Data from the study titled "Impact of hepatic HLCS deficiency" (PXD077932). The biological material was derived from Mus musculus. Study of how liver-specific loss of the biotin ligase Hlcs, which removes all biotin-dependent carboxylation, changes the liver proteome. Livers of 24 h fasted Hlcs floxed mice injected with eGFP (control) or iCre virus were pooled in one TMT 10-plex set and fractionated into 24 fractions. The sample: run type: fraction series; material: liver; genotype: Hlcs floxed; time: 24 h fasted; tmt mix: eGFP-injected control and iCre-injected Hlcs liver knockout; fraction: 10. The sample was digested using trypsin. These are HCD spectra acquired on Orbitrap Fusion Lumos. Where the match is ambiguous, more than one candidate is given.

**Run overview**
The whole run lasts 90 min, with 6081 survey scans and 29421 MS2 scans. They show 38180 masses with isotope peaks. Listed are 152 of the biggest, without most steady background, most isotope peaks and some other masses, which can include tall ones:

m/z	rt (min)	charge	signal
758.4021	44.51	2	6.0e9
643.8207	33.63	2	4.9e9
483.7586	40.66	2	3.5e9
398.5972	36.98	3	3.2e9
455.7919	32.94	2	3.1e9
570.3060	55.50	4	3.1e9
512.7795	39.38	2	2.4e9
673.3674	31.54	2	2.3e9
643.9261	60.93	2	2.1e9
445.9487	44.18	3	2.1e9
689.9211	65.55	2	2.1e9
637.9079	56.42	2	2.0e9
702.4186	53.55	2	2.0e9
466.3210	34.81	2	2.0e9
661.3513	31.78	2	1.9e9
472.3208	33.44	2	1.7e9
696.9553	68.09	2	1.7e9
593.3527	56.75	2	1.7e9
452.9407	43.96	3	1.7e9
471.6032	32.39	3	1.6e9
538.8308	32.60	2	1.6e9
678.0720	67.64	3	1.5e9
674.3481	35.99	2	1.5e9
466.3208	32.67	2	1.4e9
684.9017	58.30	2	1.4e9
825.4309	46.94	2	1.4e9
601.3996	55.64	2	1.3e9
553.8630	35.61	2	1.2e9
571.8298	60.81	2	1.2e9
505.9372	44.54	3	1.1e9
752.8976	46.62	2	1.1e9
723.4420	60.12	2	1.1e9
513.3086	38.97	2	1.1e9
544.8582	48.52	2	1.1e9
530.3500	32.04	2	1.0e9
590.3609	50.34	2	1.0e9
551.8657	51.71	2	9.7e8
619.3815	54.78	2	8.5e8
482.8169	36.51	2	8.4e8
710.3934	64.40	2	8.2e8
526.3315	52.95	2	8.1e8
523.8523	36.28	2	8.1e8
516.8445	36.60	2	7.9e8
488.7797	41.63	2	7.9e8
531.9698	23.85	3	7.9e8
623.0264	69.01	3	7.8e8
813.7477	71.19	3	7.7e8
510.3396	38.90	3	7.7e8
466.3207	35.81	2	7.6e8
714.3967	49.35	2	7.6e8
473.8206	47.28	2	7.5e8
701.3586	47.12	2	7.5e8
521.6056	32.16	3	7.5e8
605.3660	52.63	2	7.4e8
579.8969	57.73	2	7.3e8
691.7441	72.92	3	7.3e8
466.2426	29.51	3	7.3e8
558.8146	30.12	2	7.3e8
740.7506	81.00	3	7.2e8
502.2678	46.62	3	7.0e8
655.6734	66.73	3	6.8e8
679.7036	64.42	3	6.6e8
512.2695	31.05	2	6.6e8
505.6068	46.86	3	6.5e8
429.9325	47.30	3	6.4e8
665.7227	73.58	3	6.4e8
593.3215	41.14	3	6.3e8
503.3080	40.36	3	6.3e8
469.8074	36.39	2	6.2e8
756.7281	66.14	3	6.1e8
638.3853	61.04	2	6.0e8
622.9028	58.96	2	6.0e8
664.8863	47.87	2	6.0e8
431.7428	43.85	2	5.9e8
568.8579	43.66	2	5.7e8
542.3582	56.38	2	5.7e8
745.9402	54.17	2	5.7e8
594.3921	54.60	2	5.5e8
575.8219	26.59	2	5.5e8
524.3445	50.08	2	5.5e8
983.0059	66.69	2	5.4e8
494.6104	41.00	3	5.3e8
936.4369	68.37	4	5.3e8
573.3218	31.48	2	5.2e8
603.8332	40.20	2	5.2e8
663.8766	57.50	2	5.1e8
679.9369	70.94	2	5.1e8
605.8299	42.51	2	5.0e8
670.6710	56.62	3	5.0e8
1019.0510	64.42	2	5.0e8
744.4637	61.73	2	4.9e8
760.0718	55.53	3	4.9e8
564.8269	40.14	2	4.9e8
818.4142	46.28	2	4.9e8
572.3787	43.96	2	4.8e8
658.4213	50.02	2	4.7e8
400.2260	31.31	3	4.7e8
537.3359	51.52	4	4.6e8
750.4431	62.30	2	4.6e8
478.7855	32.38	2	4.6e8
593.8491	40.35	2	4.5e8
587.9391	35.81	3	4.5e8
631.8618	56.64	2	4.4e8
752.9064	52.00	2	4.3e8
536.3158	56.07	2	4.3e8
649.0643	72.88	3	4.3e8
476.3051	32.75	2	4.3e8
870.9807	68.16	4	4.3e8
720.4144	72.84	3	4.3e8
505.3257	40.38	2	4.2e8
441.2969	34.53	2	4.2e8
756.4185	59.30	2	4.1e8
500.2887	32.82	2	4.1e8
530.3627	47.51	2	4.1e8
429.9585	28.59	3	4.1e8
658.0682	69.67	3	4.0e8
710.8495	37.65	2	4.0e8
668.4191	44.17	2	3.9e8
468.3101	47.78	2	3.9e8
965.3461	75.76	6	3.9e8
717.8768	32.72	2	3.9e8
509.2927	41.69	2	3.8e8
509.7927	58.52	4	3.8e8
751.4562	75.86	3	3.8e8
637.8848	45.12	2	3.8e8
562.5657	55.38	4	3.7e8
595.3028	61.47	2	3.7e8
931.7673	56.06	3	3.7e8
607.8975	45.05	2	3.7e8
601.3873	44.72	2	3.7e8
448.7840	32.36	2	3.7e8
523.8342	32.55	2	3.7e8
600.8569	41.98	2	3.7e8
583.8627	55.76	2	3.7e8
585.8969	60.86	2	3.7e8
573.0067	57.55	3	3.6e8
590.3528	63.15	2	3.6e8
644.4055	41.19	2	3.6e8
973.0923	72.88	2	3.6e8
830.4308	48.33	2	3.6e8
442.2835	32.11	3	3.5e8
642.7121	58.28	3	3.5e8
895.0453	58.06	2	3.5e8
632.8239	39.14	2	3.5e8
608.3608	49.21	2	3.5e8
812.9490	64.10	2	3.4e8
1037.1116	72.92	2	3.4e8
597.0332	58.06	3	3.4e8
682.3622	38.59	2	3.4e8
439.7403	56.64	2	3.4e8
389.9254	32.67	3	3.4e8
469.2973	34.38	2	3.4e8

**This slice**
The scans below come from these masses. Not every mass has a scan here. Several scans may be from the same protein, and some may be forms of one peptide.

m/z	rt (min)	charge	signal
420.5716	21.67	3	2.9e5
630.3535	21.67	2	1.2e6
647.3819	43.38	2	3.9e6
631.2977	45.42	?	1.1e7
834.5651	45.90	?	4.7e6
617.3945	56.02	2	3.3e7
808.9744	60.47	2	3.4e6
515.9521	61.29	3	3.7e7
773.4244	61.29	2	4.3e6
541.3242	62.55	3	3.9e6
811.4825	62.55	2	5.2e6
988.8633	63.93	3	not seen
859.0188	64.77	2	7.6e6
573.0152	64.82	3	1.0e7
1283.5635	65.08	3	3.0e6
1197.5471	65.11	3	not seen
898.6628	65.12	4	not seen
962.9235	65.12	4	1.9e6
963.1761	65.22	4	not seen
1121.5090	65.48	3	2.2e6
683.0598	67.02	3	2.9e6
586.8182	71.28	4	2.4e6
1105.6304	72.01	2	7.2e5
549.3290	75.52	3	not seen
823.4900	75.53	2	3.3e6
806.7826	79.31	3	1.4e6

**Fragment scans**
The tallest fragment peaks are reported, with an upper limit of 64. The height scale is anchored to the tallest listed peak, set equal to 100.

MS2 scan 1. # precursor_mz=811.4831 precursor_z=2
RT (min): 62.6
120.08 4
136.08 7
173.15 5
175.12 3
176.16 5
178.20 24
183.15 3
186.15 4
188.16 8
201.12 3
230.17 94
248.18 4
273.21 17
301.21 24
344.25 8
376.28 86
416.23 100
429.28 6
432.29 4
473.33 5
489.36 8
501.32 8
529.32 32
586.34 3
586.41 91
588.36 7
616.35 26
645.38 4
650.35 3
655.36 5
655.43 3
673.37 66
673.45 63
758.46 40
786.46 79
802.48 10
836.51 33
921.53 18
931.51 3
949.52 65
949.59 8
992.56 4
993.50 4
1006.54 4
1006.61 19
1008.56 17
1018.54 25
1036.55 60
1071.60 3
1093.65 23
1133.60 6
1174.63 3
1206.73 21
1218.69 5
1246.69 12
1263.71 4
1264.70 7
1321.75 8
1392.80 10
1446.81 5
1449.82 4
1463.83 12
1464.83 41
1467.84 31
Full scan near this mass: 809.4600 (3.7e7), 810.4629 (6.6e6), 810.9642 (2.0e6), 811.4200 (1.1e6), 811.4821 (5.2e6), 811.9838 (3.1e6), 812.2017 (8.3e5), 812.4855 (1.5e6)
What it could be:
- (tmt)-ADLSGLYSPIK(tmt) (prob. 99%)
From: Apolipoprotein B-100 (Apob, E9Q414)
Fragment matches: Imm-Y = 136.08, internal-LS = 201.12, tag ion = 230.17, a1 = 273.21, b1 = 301.21, y1 = 376.28, b2 = 416.23, y2 = 489.36, a3 = 501.32, b3 = 529.32, y3 = 586.41, a4 = 588.36, b4 = 616.35, a5 = 645.38, b5-H2O = 655.36, y4-H2O = 655.43, b5 = 673.37, y4 = 673.45, a6 = 758.46, b6 = 786.46, parent-H2O(2+) = 802.48, y5 = 836.51, a7 = 921.53, b7-H2O = 931.51, b7 = 949.52, y6 = 949.59, y7 = 1006.61, a8 = 1008.56, b8-H2O = 1018.54, b8 = 1036.55, y8 = 1093.65, b9 = 1133.60, y9 = 1206.73, a10 = 1218.69, b10 = 1246.69, y10 = 1321.75

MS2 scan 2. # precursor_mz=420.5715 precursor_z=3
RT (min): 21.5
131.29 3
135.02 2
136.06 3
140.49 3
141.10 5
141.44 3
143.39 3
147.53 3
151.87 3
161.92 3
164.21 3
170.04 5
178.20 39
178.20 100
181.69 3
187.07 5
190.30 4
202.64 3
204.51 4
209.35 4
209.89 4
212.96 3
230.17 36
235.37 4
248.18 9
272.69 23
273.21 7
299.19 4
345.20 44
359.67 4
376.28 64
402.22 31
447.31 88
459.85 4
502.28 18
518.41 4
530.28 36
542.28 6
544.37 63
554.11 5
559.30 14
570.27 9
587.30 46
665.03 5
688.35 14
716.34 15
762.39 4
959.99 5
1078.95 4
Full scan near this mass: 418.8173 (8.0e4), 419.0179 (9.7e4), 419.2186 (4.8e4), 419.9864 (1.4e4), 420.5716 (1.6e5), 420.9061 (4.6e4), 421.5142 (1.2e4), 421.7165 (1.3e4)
What it could be:
- (tmt)-N(deam)GQGEPAK(tmt) (prob. 99%)
From: Peptidyl-prolyl cis-trans isomerase NIMA-interacting 1 (Pin1, Q9QUR7)
Fragment matches: internal-GE = 187.07, tag ion = 230.17, y3(2+) = 272.69, b1 = 345.20, y1 = 376.28, b2 = 402.22, y2 = 447.31, a3 = 502.28, b3 = 530.28, y3 = 544.37, a4 = 559.30, b4-NH3 = 570.27, b4 = 587.30, a5 = 688.35, b5 = 716.34

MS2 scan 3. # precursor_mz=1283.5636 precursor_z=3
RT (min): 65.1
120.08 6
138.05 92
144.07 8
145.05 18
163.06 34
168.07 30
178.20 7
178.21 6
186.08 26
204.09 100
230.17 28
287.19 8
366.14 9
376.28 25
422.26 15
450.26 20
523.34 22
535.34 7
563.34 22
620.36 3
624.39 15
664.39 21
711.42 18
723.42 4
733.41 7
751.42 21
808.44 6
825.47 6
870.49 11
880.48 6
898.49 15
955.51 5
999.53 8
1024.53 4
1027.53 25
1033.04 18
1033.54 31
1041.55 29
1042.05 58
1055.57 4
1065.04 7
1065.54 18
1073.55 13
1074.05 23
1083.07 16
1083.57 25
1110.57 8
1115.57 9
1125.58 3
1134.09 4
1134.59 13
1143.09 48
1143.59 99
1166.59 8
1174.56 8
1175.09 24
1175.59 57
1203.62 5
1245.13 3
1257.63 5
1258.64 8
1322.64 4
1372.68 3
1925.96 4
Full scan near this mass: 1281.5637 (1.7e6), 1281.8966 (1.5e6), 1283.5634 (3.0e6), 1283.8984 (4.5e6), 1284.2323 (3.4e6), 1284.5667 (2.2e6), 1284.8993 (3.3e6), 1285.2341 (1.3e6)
What it could be:
- (tmt)-GYLTSFEM(ox)FN(HexNAc2Hex8)STFK(tmt) (prob. 90%)
From: Ectonucleoside triphosphate diphosphohydrolase 5 (Entpd5, Q9WUZ9)
Fragment matches: Imm-F = 120.08, ox HexNAc fragment = 138.05, ox HexNAc fragment = 144.07, ox HexNAc-2H2O = 168.07, ox HexNAc-H2O = 186.08, ox HexNAc = 204.09, tag ion = 230.17, b1 = 287.19, ox HexHexNAc = 366.14, y1 = 376.28, a2 = 422.26, b2 = 450.26, y2 = 523.34, a3 = 535.34, b3 = 563.34, y3 = 624.39, b4 = 664.39, y4 = 711.42, a5 = 723.42, b5-H2O = 733.41, b5 = 751.42, y5-NH3 = 808.44, y5 = 825.47, a6 = 870.49, b6-H2O = 880.48, b6 = 898.49, y6-NH3 = 955.51, a7 = 999.53, b7 = 1027.53, y7-CH4SO = 1055.57, Y0(2+) = 1073.55, Y0(2+)+i = 1074.05, b8-CH4SO = 1110.57, b8 = 1174.56, Y1(2+) = 1175.09, Y1(2+)+i = 1175.59, b9-CH4SO = 1257.63

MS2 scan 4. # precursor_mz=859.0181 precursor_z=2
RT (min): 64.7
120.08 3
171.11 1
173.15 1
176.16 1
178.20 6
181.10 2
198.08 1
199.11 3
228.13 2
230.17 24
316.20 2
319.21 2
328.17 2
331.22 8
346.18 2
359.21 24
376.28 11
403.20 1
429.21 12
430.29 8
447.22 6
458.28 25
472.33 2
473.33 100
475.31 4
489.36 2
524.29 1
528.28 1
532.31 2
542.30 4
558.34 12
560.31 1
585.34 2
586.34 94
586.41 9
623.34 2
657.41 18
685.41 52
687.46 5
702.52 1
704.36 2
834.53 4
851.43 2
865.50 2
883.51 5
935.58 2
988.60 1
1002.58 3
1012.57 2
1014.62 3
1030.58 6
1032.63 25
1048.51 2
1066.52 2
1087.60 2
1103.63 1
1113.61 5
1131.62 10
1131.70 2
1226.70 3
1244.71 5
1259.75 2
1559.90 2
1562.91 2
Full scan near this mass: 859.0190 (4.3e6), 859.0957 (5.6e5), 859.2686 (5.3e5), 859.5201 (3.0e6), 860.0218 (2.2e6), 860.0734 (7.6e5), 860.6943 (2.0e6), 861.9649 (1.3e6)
What it could be:
- (tmt)-EVQVPTFTIPK(tmt) (prob. 99%)
From: Apolipoprotein B-100 (Apob, E9Q414)
Fragment matches: Imm-F = 120.08, internal-PT-CO = 171.11, internal-PT-H2O = 181.10, internal-PT = 199.11, internal-VQ = 228.13, tag ion = 230.17, internal-PTF-H2O = 328.17, a1 = 331.22, internal-PTF = 346.18, b1 = 359.21, y1 = 376.28, a2 = 430.29, internal-PTFT = 447.22, b2 = 458.28, y2 = 473.33, a3 = 558.34, internal-PTFTI = 560.31, b3 = 586.34, y3 = 586.41, a4 = 657.41, b4 = 685.41, y4 = 687.46, y5 = 834.53, b6-H2O = 865.50, b6 = 883.51, y6 = 935.58, a7 = 1002.58, b7-H2O = 1012.57, y7-H2O = 1014.62, b7 = 1030.58, y7 = 1032.63, a8 = 1103.63, b8-H2O = 1113.61, b8 = 1131.62, y8 = 1131.70, b9-H2O = 1226.70, b9 = 1244.71, y9 = 1259.75

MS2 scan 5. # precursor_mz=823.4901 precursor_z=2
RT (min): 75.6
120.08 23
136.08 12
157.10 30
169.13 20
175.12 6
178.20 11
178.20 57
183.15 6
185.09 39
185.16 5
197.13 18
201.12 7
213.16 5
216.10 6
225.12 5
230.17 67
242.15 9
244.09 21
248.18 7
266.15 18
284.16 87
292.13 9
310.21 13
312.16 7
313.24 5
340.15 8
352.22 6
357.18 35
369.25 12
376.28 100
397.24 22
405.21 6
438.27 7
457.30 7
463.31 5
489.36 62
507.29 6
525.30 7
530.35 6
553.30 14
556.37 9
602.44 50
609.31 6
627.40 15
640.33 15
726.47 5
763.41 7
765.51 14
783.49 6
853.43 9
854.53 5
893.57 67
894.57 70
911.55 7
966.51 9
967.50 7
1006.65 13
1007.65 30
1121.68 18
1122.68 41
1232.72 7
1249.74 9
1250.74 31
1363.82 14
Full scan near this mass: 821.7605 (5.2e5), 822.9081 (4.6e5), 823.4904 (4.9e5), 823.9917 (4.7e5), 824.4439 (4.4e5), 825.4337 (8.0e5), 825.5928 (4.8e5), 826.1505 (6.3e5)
What it could be:
- SPVLQDIAGYLLK(tmt) (prob. 99%)
From: Apolipoprotein B-100 (Apob, E9Q414)
Fragment matches: Imm-Y = 136.08, a2 = 157.10, internal-PV-CO = 169.13, b2 = 185.09, internal-VL-CO = 185.16, internal-PV = 197.13, internal-VL = 213.16, internal-QD-CO = 216.10, tag ion = 230.17, internal-LQ = 242.15, internal-QD = 244.09, b3-H2O = 266.15, b3 = 284.16, internal-AGY = 292.13, internal-PVL = 310.21, internal-LQD = 357.18, a4 = 369.25, y1 = 376.28, b4 = 397.24, internal-IAGY = 405.21, internal-PVLQ = 438.27, y2 = 489.36, b5-H2O = 507.29, b5 = 525.30, internal-PVLQD = 553.30, y3 = 602.44, b6 = 640.33, y4 = 765.51, y6 = 893.57, y6+i = 894.57, y7 = 1006.65, y8 = 1121.68, y9-NH3 = 1232.72, y9 = 1249.74

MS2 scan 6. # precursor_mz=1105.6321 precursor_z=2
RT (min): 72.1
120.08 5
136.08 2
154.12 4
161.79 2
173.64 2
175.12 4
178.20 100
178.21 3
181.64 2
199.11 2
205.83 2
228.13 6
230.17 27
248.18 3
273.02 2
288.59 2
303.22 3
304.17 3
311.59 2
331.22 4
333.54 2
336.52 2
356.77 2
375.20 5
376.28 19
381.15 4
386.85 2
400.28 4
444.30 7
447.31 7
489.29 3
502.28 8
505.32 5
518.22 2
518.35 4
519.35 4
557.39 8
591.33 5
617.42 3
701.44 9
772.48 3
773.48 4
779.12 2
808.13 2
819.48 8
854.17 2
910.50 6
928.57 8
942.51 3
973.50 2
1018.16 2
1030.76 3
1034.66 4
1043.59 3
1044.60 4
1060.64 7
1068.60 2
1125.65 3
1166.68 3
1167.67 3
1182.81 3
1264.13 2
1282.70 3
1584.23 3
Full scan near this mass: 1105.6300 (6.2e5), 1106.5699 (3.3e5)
What it could be:
- (tmt)-TILFDTFVN(deam)GVAPVEK(tmt) with an M+1 precursor (prob. 90%)
From: Apolipoprotein B-100 (Apob, E9Q414)
Fragment matches: Imm-F = 120.08, internal-GVA = 228.13, tag ion = 230.17, a1 = 303.22, b1 = 331.22, y1 = 376.28, b2 = 444.30, y2 = 505.32, b3 = 557.39, y4 = 701.44, y5 = 772.48, y5+i = 773.48, b5 = 819.48, y7 = 928.57, y8 = 1043.59, y8+i = 1044.60, b8 = 1166.68, b8+i = 1167.67

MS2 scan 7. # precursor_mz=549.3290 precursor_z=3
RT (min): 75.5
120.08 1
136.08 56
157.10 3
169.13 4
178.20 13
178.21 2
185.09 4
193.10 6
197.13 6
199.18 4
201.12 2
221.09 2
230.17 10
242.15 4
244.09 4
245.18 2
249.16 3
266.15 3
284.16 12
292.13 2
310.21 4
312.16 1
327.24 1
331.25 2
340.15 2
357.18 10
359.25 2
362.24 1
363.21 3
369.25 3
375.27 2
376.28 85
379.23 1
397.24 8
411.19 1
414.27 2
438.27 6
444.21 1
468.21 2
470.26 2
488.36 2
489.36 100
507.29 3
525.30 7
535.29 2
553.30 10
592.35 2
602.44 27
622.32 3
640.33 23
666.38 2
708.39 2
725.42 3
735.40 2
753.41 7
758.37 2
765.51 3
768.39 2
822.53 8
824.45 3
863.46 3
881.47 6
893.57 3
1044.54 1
The same neutral mass as scan 5, in a different charge state and at about the same time. Recurring here: that scan's b4, b5, b6, y1, y2, y3, y4 and y6.
What it could be:
- SPVLQDIAGYLLK(tmt) (prob. 99%)
From: Apolipoprotein B-100 (Apob, E9Q414)
Fragment matches: Imm-Y = 136.08, a2 = 157.10, internal-PV-CO = 169.13, b2 = 185.09, internal-GY-CO = 193.10, internal-PV = 197.13, internal-GY = 221.09, tag ion = 230.17, internal-LQ = 242.15, internal-QD = 244.09, y2(2+) = 245.18, b3-H2O = 266.15, b3 = 284.16, internal-AGY = 292.13, internal-PVL = 310.21, internal-LQD = 357.18, y1-NH3 = 359.25, a4 = 369.25, y1 = 376.28, b4-H2O = 379.23, b4 = 397.24, internal-PVLQ = 438.27, internal-LQDI = 470.26, y2 = 489.36, b5-H2O = 507.29, b5 = 525.30, internal-PVLQD = 553.30, y3 = 602.44, b6-H2O = 622.32, b6 = 640.33, internal-PVLQDI = 666.38, a7 = 725.42, b7-H2O = 735.40, b7 = 753.41, y4 = 765.51, y5 = 822.53, b8 = 824.45, b9-H2O = 863.46, b9 = 881.47, y6 = 893.57, b10 = 1044.54

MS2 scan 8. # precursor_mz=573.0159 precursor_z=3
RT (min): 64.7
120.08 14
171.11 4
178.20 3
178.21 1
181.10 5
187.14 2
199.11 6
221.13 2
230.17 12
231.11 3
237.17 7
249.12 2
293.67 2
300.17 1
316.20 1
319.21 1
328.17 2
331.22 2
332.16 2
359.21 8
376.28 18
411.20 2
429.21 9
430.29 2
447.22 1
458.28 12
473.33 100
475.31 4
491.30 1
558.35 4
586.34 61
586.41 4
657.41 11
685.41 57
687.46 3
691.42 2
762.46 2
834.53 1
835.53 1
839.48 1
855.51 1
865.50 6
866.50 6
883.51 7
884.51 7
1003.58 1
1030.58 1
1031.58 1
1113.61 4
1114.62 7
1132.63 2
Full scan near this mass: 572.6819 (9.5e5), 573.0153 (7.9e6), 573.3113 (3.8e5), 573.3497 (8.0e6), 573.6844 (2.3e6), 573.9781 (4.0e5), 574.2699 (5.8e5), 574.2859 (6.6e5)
The same neutral mass as scan 4, at another charge and at about the same time. Recurring here: that scan's b4, b6, b7, y1, y2, y3, y4 and y5.
What it could be:
- (tmt)-EVQVPTFTIPK(tmt) (prob. 99%)
From: Apolipoprotein B-100 (Apob, E9Q414)
Fragment matches: Imm-F = 120.08, internal-PT-CO = 171.11, internal-PT-H2O = 181.10, internal-PT = 199.11, internal-TF-CO = 221.13, tag ion = 230.17, internal-TF-H2O = 231.11, y2(2+) = 237.17, internal-TF = 249.12, a1 = 331.22, b1 = 359.21, y1 = 376.28, a2 = 430.29, internal-PTFT = 447.22, b2 = 458.28, y2 = 473.33, a3 = 558.35, b3 = 586.34, y3 = 586.41, a4 = 657.41, b4 = 685.41, y4 = 687.46, y5 = 834.53, a6 = 855.51, b6-H2O = 865.50, b6-H2O+i = 866.50, b6 = 883.51, b6+i = 884.51, b7 = 1030.58, b8-H2O = 1113.61

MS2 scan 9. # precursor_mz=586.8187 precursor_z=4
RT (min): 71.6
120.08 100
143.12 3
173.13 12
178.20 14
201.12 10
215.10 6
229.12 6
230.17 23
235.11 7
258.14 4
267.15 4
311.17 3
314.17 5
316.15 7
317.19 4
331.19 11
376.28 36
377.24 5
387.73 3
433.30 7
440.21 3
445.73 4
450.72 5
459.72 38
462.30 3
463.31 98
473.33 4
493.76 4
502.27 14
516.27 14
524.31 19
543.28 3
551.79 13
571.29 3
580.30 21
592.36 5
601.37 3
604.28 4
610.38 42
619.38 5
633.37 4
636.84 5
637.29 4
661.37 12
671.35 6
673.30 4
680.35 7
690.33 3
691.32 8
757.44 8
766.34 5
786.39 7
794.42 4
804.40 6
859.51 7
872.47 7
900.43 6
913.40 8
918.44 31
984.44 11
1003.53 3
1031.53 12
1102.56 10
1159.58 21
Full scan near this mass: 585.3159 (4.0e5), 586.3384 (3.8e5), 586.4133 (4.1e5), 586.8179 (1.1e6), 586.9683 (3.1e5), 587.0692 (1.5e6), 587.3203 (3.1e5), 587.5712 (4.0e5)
What it could be:
- LDHTHSLNIAGLSLDFFSK(tmt) (prob. 99%)
From: Apolipoprotein B-100 (Apob, E9Q414)
Fragment matches: Imm-F = 120.08, a2 = 201.12, b2 = 229.12, tag ion = 230.17, internal-FS = 235.11, internal-GLS = 258.14, internal-SLD = 316.15, y1 = 376.28, b8-H2O(2+) = 450.72, b8(2+) = 459.72, y2 = 463.31, b9(2+) = 516.27, b10-NH3(2+) = 543.28, b10(2+) = 551.79, b11-H2O(2+) = 571.29, b11(2+) = 580.30, y3-H2O = 592.36, b5 = 604.28, y3 = 610.38, b12(2+) = 636.84, b13-H2O(2+) = 671.35, b6-H2O = 673.30, b13(2+) = 680.35, b6 = 691.32, y4 = 757.44, b7-H2O = 786.39, b7 = 804.40, y5 = 872.47, b8-H2O = 900.43, b8 = 918.44, a9 = 1003.53, b9 = 1031.53, b10 = 1102.56, b11 = 1159.58

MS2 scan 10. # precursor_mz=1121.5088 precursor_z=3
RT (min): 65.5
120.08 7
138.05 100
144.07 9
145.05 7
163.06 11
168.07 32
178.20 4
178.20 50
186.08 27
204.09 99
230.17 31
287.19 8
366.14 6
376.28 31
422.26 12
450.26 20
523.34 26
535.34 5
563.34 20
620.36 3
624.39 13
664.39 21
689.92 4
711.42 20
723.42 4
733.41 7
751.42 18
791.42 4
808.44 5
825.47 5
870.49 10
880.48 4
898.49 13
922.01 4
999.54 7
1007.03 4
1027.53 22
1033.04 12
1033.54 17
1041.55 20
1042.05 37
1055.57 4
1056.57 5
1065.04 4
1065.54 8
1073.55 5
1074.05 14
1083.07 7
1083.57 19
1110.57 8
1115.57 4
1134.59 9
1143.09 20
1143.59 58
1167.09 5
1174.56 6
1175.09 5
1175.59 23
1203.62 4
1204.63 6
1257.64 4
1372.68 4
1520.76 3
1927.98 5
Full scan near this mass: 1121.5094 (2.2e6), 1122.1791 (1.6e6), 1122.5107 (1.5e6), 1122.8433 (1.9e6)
What it could be:
- (tmt)-GYLTSFEM(ox)FN(HexNAc2Hex5)STFK(tmt) (prob. 90%)
From: Ectonucleoside triphosphate diphosphohydrolase 5 (Entpd5, Q9WUZ9)
Fragment matches: Imm-F = 120.08, ox HexNAc fragment = 138.05, ox HexNAc fragment = 144.07, ox HexNAc-2H2O = 168.07, ox HexNAc-H2O = 186.08, ox HexNAc = 204.09, tag ion = 230.17, b1 = 287.19, ox HexHexNAc = 366.14, y1 = 376.28, a2 = 422.26, b2 = 450.26, y2 = 523.34, a3 = 535.34, b3 = 563.34, y3 = 624.39, b4 = 664.39, y4 = 711.42, a5 = 723.42, b5-H2O = 733.41, b5 = 751.42, y5-NH3 = 808.44, y5 = 825.47, a6 = 870.49, b6-H2O = 880.48, b6 = 898.49, a7 = 999.54, b7 = 1027.53, y7-CH4SO = 1055.57, Y0(2+) = 1073.55, b8-CH4SO = 1110.57, b8 = 1174.56, Y1(2+) = 1175.09, b9-CH4SO = 1257.64

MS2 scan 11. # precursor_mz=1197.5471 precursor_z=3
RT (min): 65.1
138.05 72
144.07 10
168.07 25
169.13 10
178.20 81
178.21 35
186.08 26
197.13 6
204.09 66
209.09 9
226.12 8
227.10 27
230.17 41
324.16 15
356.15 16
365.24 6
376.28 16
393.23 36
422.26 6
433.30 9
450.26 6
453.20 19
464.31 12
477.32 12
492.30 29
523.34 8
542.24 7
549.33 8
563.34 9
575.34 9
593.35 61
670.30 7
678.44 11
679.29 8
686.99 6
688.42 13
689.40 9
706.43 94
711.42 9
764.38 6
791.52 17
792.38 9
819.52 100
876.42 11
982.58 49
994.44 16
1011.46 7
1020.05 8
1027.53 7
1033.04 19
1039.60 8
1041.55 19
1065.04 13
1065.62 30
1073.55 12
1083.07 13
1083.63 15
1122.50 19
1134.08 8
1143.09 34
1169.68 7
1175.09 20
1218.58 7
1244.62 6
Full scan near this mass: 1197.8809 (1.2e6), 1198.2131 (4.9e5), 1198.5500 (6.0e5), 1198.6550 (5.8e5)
What it could be:
- (tmt)-GYLTSFEM(ox)FNSTFK(tmt) plus an N-glycan near 1445 Da; its composition is open (prob. 90%)
From: Ectonucleoside triphosphate diphosphohydrolase 5 (Entpd5, Q9WUZ9)
Fragment matches: ox HexNAc fragment = 138.05, ox HexNAc fragment = 144.07, ox HexNAc-2H2O = 168.07, ox HexNAc-H2O = 186.08, ox HexNAc = 204.09, tag ion = 230.17, y1 = 376.28, a2 = 422.26, b2 = 450.26, y2 = 523.34, b3 = 563.34, y4 = 711.42, y11(2+) = 792.38, b7 = 1027.53, Y0(2+) = 1073.55, Y1(2+) = 1175.09

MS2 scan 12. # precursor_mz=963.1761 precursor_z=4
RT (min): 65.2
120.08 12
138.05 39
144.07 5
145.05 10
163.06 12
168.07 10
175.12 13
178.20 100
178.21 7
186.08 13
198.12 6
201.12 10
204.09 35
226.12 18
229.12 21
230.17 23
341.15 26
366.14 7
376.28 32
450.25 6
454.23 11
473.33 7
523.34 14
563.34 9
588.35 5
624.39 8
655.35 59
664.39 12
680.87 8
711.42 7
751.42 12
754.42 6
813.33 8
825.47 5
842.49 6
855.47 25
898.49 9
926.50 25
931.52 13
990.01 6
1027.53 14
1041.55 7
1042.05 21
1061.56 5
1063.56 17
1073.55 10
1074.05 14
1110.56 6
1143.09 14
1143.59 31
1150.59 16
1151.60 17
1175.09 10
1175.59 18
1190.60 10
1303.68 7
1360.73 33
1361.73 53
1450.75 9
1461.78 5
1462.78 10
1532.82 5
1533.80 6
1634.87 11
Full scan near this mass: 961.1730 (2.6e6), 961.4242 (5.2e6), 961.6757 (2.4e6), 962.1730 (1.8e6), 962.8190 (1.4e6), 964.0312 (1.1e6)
What it could be:
- (tmt)-GYLTSFEM(ox)FN(HexNAc2Hex8)STFK(tmt) with an M+1 precursor (prob. 90%)
From: Ectonucleoside triphosphate diphosphohydrolase 5 (Entpd5, Q9WUZ9)
Fragment matches: Imm-F = 120.08, ox HexNAc fragment = 138.05, ox HexNAc fragment = 144.07, ox HexNAc-2H2O = 168.07, ox HexNAc-H2O = 186.08, ox HexNAc = 204.09, tag ion = 230.17, ox HexHexNAc = 366.14, y1 = 376.28, b2 = 450.25, y2 = 523.34, b3 = 563.34, y3 = 624.39, b4 = 664.39, y4 = 711.42, b5 = 751.42, y5 = 825.47, b6 = 898.49, b7 = 1027.53, Y0(2+) = 1073.55, Y0(2+)+i = 1074.05, b8-CH4SO = 1110.56, Y1(2+) = 1175.09, Y1(2+)+i = 1175.59

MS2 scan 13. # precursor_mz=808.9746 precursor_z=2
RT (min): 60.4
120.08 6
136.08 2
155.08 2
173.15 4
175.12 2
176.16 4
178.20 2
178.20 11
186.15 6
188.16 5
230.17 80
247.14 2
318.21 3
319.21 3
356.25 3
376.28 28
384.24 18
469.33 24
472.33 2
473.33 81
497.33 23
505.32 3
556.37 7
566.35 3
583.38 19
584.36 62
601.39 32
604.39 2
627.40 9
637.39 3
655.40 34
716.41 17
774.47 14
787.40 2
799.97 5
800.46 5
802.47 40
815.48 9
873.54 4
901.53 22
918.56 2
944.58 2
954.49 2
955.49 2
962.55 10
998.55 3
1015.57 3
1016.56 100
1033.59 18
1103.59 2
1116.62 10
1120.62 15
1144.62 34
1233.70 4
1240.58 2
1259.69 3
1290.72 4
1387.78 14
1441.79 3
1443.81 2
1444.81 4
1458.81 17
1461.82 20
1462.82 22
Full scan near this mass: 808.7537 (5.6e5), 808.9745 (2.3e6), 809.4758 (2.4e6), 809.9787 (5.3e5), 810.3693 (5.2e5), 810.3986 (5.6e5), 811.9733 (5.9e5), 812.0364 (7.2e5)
What it could be:
- (tmt)-PGLSAFVDQPK(tmt) (prob. 99%)
From: Ectonucleoside triphosphate diphosphohydrolase 5 (Entpd5, Q9WUZ9)
Fragment matches: Imm-F = 120.08, tag ion = 230.17, internal-FV = 247.14, a2 = 356.25, y1 = 376.28, b2 = 384.24, a3 = 469.33, y2 = 473.33, b3 = 497.33, a4 = 556.37, b4-H2O = 566.35, y3-H2O = 583.38, b4 = 584.36, y3 = 601.39, a5 = 627.40, b5-H2O = 637.39, b5 = 655.40, y4 = 716.41, a6 = 774.47, parent-H2O(2+) = 799.97, parent-NH3(2+) = 800.46, b6 = 802.47, y5 = 815.48, a7 = 873.54, b7 = 901.53, y6 = 962.55, b8-H2O = 998.55, b8 = 1016.56, y7 = 1033.59, y8-NH3 = 1103.59, a9 = 1116.62, y8 = 1120.62, b9 = 1144.62, y9 = 1233.70, y10 = 1290.72

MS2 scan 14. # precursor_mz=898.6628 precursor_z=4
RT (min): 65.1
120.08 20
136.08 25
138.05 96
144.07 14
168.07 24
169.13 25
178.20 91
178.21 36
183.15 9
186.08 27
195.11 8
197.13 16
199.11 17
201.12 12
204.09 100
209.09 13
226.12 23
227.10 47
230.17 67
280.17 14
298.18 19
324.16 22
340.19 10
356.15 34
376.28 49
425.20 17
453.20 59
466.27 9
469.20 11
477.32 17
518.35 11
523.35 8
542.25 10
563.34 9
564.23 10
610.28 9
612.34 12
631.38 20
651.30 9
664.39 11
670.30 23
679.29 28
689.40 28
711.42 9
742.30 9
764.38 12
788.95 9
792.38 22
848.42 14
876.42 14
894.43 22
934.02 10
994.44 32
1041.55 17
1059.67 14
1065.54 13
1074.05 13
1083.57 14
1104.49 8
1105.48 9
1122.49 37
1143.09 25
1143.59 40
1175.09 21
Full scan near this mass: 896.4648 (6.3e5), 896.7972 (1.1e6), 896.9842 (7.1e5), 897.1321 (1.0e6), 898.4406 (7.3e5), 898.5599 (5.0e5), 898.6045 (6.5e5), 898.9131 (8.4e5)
What it could be: unidentified

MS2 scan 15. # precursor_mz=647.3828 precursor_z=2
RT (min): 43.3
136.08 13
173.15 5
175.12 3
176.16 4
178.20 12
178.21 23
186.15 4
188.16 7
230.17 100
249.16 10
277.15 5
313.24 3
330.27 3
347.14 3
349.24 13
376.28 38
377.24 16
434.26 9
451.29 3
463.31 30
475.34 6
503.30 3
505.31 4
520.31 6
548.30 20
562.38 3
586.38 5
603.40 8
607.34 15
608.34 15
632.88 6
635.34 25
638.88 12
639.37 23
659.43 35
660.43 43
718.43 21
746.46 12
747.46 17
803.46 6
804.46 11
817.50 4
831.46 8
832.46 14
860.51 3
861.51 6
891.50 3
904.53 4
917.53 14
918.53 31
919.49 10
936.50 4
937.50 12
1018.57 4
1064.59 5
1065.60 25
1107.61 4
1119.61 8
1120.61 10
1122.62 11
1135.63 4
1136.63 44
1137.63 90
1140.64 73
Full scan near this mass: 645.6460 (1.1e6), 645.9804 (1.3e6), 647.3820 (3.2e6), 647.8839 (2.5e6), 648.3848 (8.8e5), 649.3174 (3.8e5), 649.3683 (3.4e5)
What it could be:
- (tmt)-FGNSPVSK(tmt) (prob. 99%)
From: Apolipoprotein B-100 (Apob, E9Q414)
Fragment matches: tag ion = 230.17, a1 = 349.24, y1 = 376.28, b1 = 377.24, b2 = 434.26, y2 = 463.31, a3 = 520.31, b3 = 548.30, y3 = 562.38, a4 = 607.34, b4 = 635.34, y4 = 659.43, y5 = 746.46, a6 = 803.46, b6 = 831.46, y6 = 860.51, y7 = 917.53

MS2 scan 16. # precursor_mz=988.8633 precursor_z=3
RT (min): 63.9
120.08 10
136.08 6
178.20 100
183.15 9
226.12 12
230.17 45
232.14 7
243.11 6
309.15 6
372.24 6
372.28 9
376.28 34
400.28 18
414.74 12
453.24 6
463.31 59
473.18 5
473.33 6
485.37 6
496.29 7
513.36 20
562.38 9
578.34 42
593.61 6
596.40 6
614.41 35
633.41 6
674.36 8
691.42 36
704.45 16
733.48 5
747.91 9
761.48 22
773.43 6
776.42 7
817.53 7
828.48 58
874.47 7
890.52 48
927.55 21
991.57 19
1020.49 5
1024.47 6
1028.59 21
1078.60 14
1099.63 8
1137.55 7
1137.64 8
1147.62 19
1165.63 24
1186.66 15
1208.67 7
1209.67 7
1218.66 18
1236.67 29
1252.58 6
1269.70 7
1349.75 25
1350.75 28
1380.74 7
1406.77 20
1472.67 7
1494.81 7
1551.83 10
What it could be:
- (tmt)-GLLTFETSSALGPQM(ox)SATVHLDSK(tmt) (prob. 99%)
From: Apolipoprotein B-100 (Apob, E9Q414)
Fragment matches: Imm-F = 120.08, internal-PQ = 226.12, tag ion = 230.17, a2 = 372.28, y1 = 376.28, b2 = 400.28, y5(2+) = 414.74, y2 = 463.31, a3 = 485.37, b3 = 513.36, y3 = 578.34, b4-H2O = 596.40, b4 = 614.41, y4 = 691.42, a5 = 733.48, b5 = 761.48, y5 = 828.48, b6 = 890.52, y6 = 927.55, b7 = 991.57, y7 = 1028.59, b8 = 1078.60, y8 = 1099.63, a9 = 1137.64, b9-H2O = 1147.62, b9 = 1165.63, y9 = 1186.66, a10 = 1208.67, a10+i = 1209.67, b10-H2O = 1218.66, b10 = 1236.67, y10-CH4SO = 1269.70, b11 = 1349.75, b11+i = 1350.75, b12 = 1406.77, y12-CH4SO = 1494.81, y13-CH4SO = 1551.83

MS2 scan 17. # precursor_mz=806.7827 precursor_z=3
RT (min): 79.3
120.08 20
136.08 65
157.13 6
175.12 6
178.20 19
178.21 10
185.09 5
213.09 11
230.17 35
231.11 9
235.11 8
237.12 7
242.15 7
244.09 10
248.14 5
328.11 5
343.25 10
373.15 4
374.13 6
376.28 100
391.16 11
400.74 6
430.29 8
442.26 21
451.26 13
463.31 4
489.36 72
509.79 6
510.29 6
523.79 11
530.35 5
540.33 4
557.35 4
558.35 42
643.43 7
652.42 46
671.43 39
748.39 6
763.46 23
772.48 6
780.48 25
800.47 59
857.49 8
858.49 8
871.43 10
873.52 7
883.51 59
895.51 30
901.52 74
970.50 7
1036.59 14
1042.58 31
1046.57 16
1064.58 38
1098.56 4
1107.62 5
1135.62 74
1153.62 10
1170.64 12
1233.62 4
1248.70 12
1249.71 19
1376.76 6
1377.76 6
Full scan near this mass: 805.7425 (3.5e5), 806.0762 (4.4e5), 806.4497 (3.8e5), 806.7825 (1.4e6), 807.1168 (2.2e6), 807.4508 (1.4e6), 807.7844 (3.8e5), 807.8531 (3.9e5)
What it could be:
- (tmt)-LSQLETYAIQFDQYIK(tmt) (prob. 99%)
From: Apolipoprotein B-100 (Apob, E9Q414)
Fragment matches: Imm-F = 120.08, Imm-Y = 136.08, tag ion = 230.17, internal-YA = 235.11, internal-QL = 242.15, internal-DQ = 244.09, b1 = 343.25, y1 = 376.28, internal-QFD = 391.16, b2 = 430.29, y2 = 489.36, a3 = 530.35, b3-H2O = 540.33, b3 = 558.35, a4 = 643.43, y3 = 652.42, b4 = 671.43, y4-NH3 = 763.46, a5 = 772.48, y4 = 780.48, b5 = 800.47, a6 = 873.52, b6-H2O = 883.51, y5 = 895.51, b6 = 901.52, a7 = 1036.59, y6 = 1042.58, b7-H2O = 1046.57, b7 = 1064.58, a8 = 1107.62, b8 = 1135.62, y7-NH3 = 1153.62, y7 = 1170.64, b9 = 1248.70, b9+i = 1249.71, b10 = 1376.76, b10+i = 1377.76

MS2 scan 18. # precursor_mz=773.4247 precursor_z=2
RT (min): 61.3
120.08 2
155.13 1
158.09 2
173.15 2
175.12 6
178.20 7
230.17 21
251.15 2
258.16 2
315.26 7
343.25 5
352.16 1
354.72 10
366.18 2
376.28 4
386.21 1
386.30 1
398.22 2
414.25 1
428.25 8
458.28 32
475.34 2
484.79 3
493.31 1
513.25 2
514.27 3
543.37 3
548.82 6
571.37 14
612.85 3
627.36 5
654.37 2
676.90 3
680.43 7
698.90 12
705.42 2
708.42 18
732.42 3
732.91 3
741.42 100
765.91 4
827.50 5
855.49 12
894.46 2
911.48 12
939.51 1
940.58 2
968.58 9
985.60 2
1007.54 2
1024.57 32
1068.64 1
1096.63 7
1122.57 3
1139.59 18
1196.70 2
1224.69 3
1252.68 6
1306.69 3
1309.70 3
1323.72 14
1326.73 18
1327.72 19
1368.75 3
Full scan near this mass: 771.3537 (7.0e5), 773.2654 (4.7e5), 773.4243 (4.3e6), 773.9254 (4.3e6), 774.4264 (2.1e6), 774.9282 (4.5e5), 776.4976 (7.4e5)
What it could be:
- (tmt)-IDLHFLQQM(ox)R (prob. 99%)
From: Deaminated glutathione amidase (Nit1, Q8VDK1)
Fragment matches: Imm-F = 120.08, y1-NH3 = 158.09, y1 = 175.12, tag ion = 230.17, y2-CH4SO = 258.16, a1 = 315.26, b1 = 343.25, internal-DLH = 366.18, y3-CH4SO = 386.21, internal-LHF = 398.22, b5(2+) = 428.25, b2 = 458.28, b6(2+) = 484.79, internal-DLHF = 513.25, y4-CH4SO = 514.27, a3 = 543.37, b7(2+) = 548.82, b3 = 571.37, b8(2+) = 612.85, y5-CH4SO = 627.36, a4 = 680.43, b4 = 708.42, parent-CH4SO(2+) = 741.42, a5 = 827.50, b5 = 855.49, y7-CH4SO = 911.48, a6 = 940.58, b6 = 968.58, y8-CH4SO = 1024.57, a7 = 1068.64, b7 = 1096.63, y9-CH4SO = 1139.59, a8 = 1196.70, b8 = 1224.69

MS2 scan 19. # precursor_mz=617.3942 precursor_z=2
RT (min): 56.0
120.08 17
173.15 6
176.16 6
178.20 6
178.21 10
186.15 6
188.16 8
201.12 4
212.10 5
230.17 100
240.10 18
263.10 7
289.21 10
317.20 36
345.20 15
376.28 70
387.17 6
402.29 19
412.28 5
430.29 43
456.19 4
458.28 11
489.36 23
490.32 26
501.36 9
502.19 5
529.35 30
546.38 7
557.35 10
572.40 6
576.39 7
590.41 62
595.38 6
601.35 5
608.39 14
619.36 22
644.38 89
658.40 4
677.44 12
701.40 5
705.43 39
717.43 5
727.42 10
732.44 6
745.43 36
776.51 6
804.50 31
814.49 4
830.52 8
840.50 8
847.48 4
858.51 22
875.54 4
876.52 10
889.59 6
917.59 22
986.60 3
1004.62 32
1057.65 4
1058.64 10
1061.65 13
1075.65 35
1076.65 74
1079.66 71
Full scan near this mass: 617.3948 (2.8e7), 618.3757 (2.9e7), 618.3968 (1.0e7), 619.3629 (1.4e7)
What it could be:
- (tmt)-SLVDTLK(tmt) (prob. 95%)
From: Apolipoprotein B-100 (Apob, E9Q414) (or a close relative)
Fragment matches: tag ion = 230.17, a1 = 289.21, b1 = 317.20, y1 = 376.28, a2 = 402.29, b2-H2O = 412.28, b2 = 430.29, y2 = 489.36, a3 = 501.36, b3 = 529.35, y3-H2O = 572.40, y3 = 590.41, parent-H2O(2+) = 608.39, b4 = 644.38, y4 = 705.43, a5 = 717.43, b5-H2O = 727.42, b5 = 745.43, y5 = 804.50, a6 = 830.52, b6-H2O = 840.50, b6 = 858.51, y6 = 917.59

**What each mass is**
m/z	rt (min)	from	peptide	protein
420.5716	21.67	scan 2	(tmt)-N(deam)GQGEPAK(tmt)	Pin1
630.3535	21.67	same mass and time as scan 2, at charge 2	(tmt)-N(deam)GQGEPAK(tmt)	Pin1
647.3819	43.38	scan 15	(tmt)-FGNSPVSK(tmt)	Apob
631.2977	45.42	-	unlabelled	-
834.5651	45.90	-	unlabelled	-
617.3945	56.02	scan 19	(tmt)-SLVDTLK(tmt)	Apob (or a close relative)
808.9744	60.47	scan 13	(tmt)-PGLSAFVDQPK(tmt)	Entpd5
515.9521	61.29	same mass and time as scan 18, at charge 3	(tmt)-IDLHFLQQM(ox)R	Nit1
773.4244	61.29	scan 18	(tmt)-IDLHFLQQM(ox)R	Nit1
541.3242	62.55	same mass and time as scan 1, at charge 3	(tmt)-ADLSGLYSPIK(tmt)	Apob
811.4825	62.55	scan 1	(tmt)-ADLSGLYSPIK(tmt)	Apob
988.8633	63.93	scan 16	(tmt)-GLLTFETSSALGPQM(ox)SATVHLDSK(tmt)	Apob
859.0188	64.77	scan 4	(tmt)-EVQVPTFTIPK(tmt)	Apob
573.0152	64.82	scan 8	(tmt)-EVQVPTFTIPK(tmt)	Apob
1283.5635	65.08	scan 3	(tmt)-GYLTSFEM(ox)FN(HexNAc2Hex8)STFK(tmt)	Entpd5
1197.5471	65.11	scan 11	(tmt)-GYLTSFEM(ox)FNSTFK(tmt), glycosylated (about 1445 Da of glycan, composition uncertain)	Entpd5
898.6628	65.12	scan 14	unlabelled	-
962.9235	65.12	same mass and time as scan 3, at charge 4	(tmt)-GYLTSFEM(ox)FN(HexNAc2Hex8)STFK(tmt)	Entpd5
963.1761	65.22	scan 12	(tmt)-GYLTSFEM(ox)FN(HexNAc2Hex8)STFK(tmt) with an M+1 precursor	Entpd5
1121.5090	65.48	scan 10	(tmt)-GYLTSFEM(ox)FN(HexNAc2Hex5)STFK(tmt)	Entpd5
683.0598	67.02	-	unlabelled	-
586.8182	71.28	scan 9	LDHTHSLNIAGLSLDFFSK(tmt)	Apob
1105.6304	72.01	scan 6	(tmt)-TILFDTFVN(deam)GVAPVEK(tmt) with an M+1 precursor	Apob
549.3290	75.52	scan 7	SPVLQDIAGYLLK(tmt)	Apob
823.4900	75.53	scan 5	SPVLQDIAGYLLK(tmt)	Apob
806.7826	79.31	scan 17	(tmt)-LSQLETYAIQFDQYIK(tmt)	Apob

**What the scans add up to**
- Scans 1, 4, 5, 6, 7, 8, 9, 15, 16, 17 and 19: 9 peptides of Apolipoprotein B-100 (Apob, E9Q414). These scans cover residues 460-472, 542-557, 1028-1034, 1334-1344, 1443-1474, 1751-1769, 2014-2024 and 2170-2185 of its 4505 residues. 1 of the peptides could also come from a close relative.
- Scans 3, 10, 11, 12 and 13: 2 peptides of Ectonucleoside triphosphate diphosphohydrolase 5 (Entpd5, Q9WUZ9). These scans cover residues 87-97 and 222-235 of its 427 residues.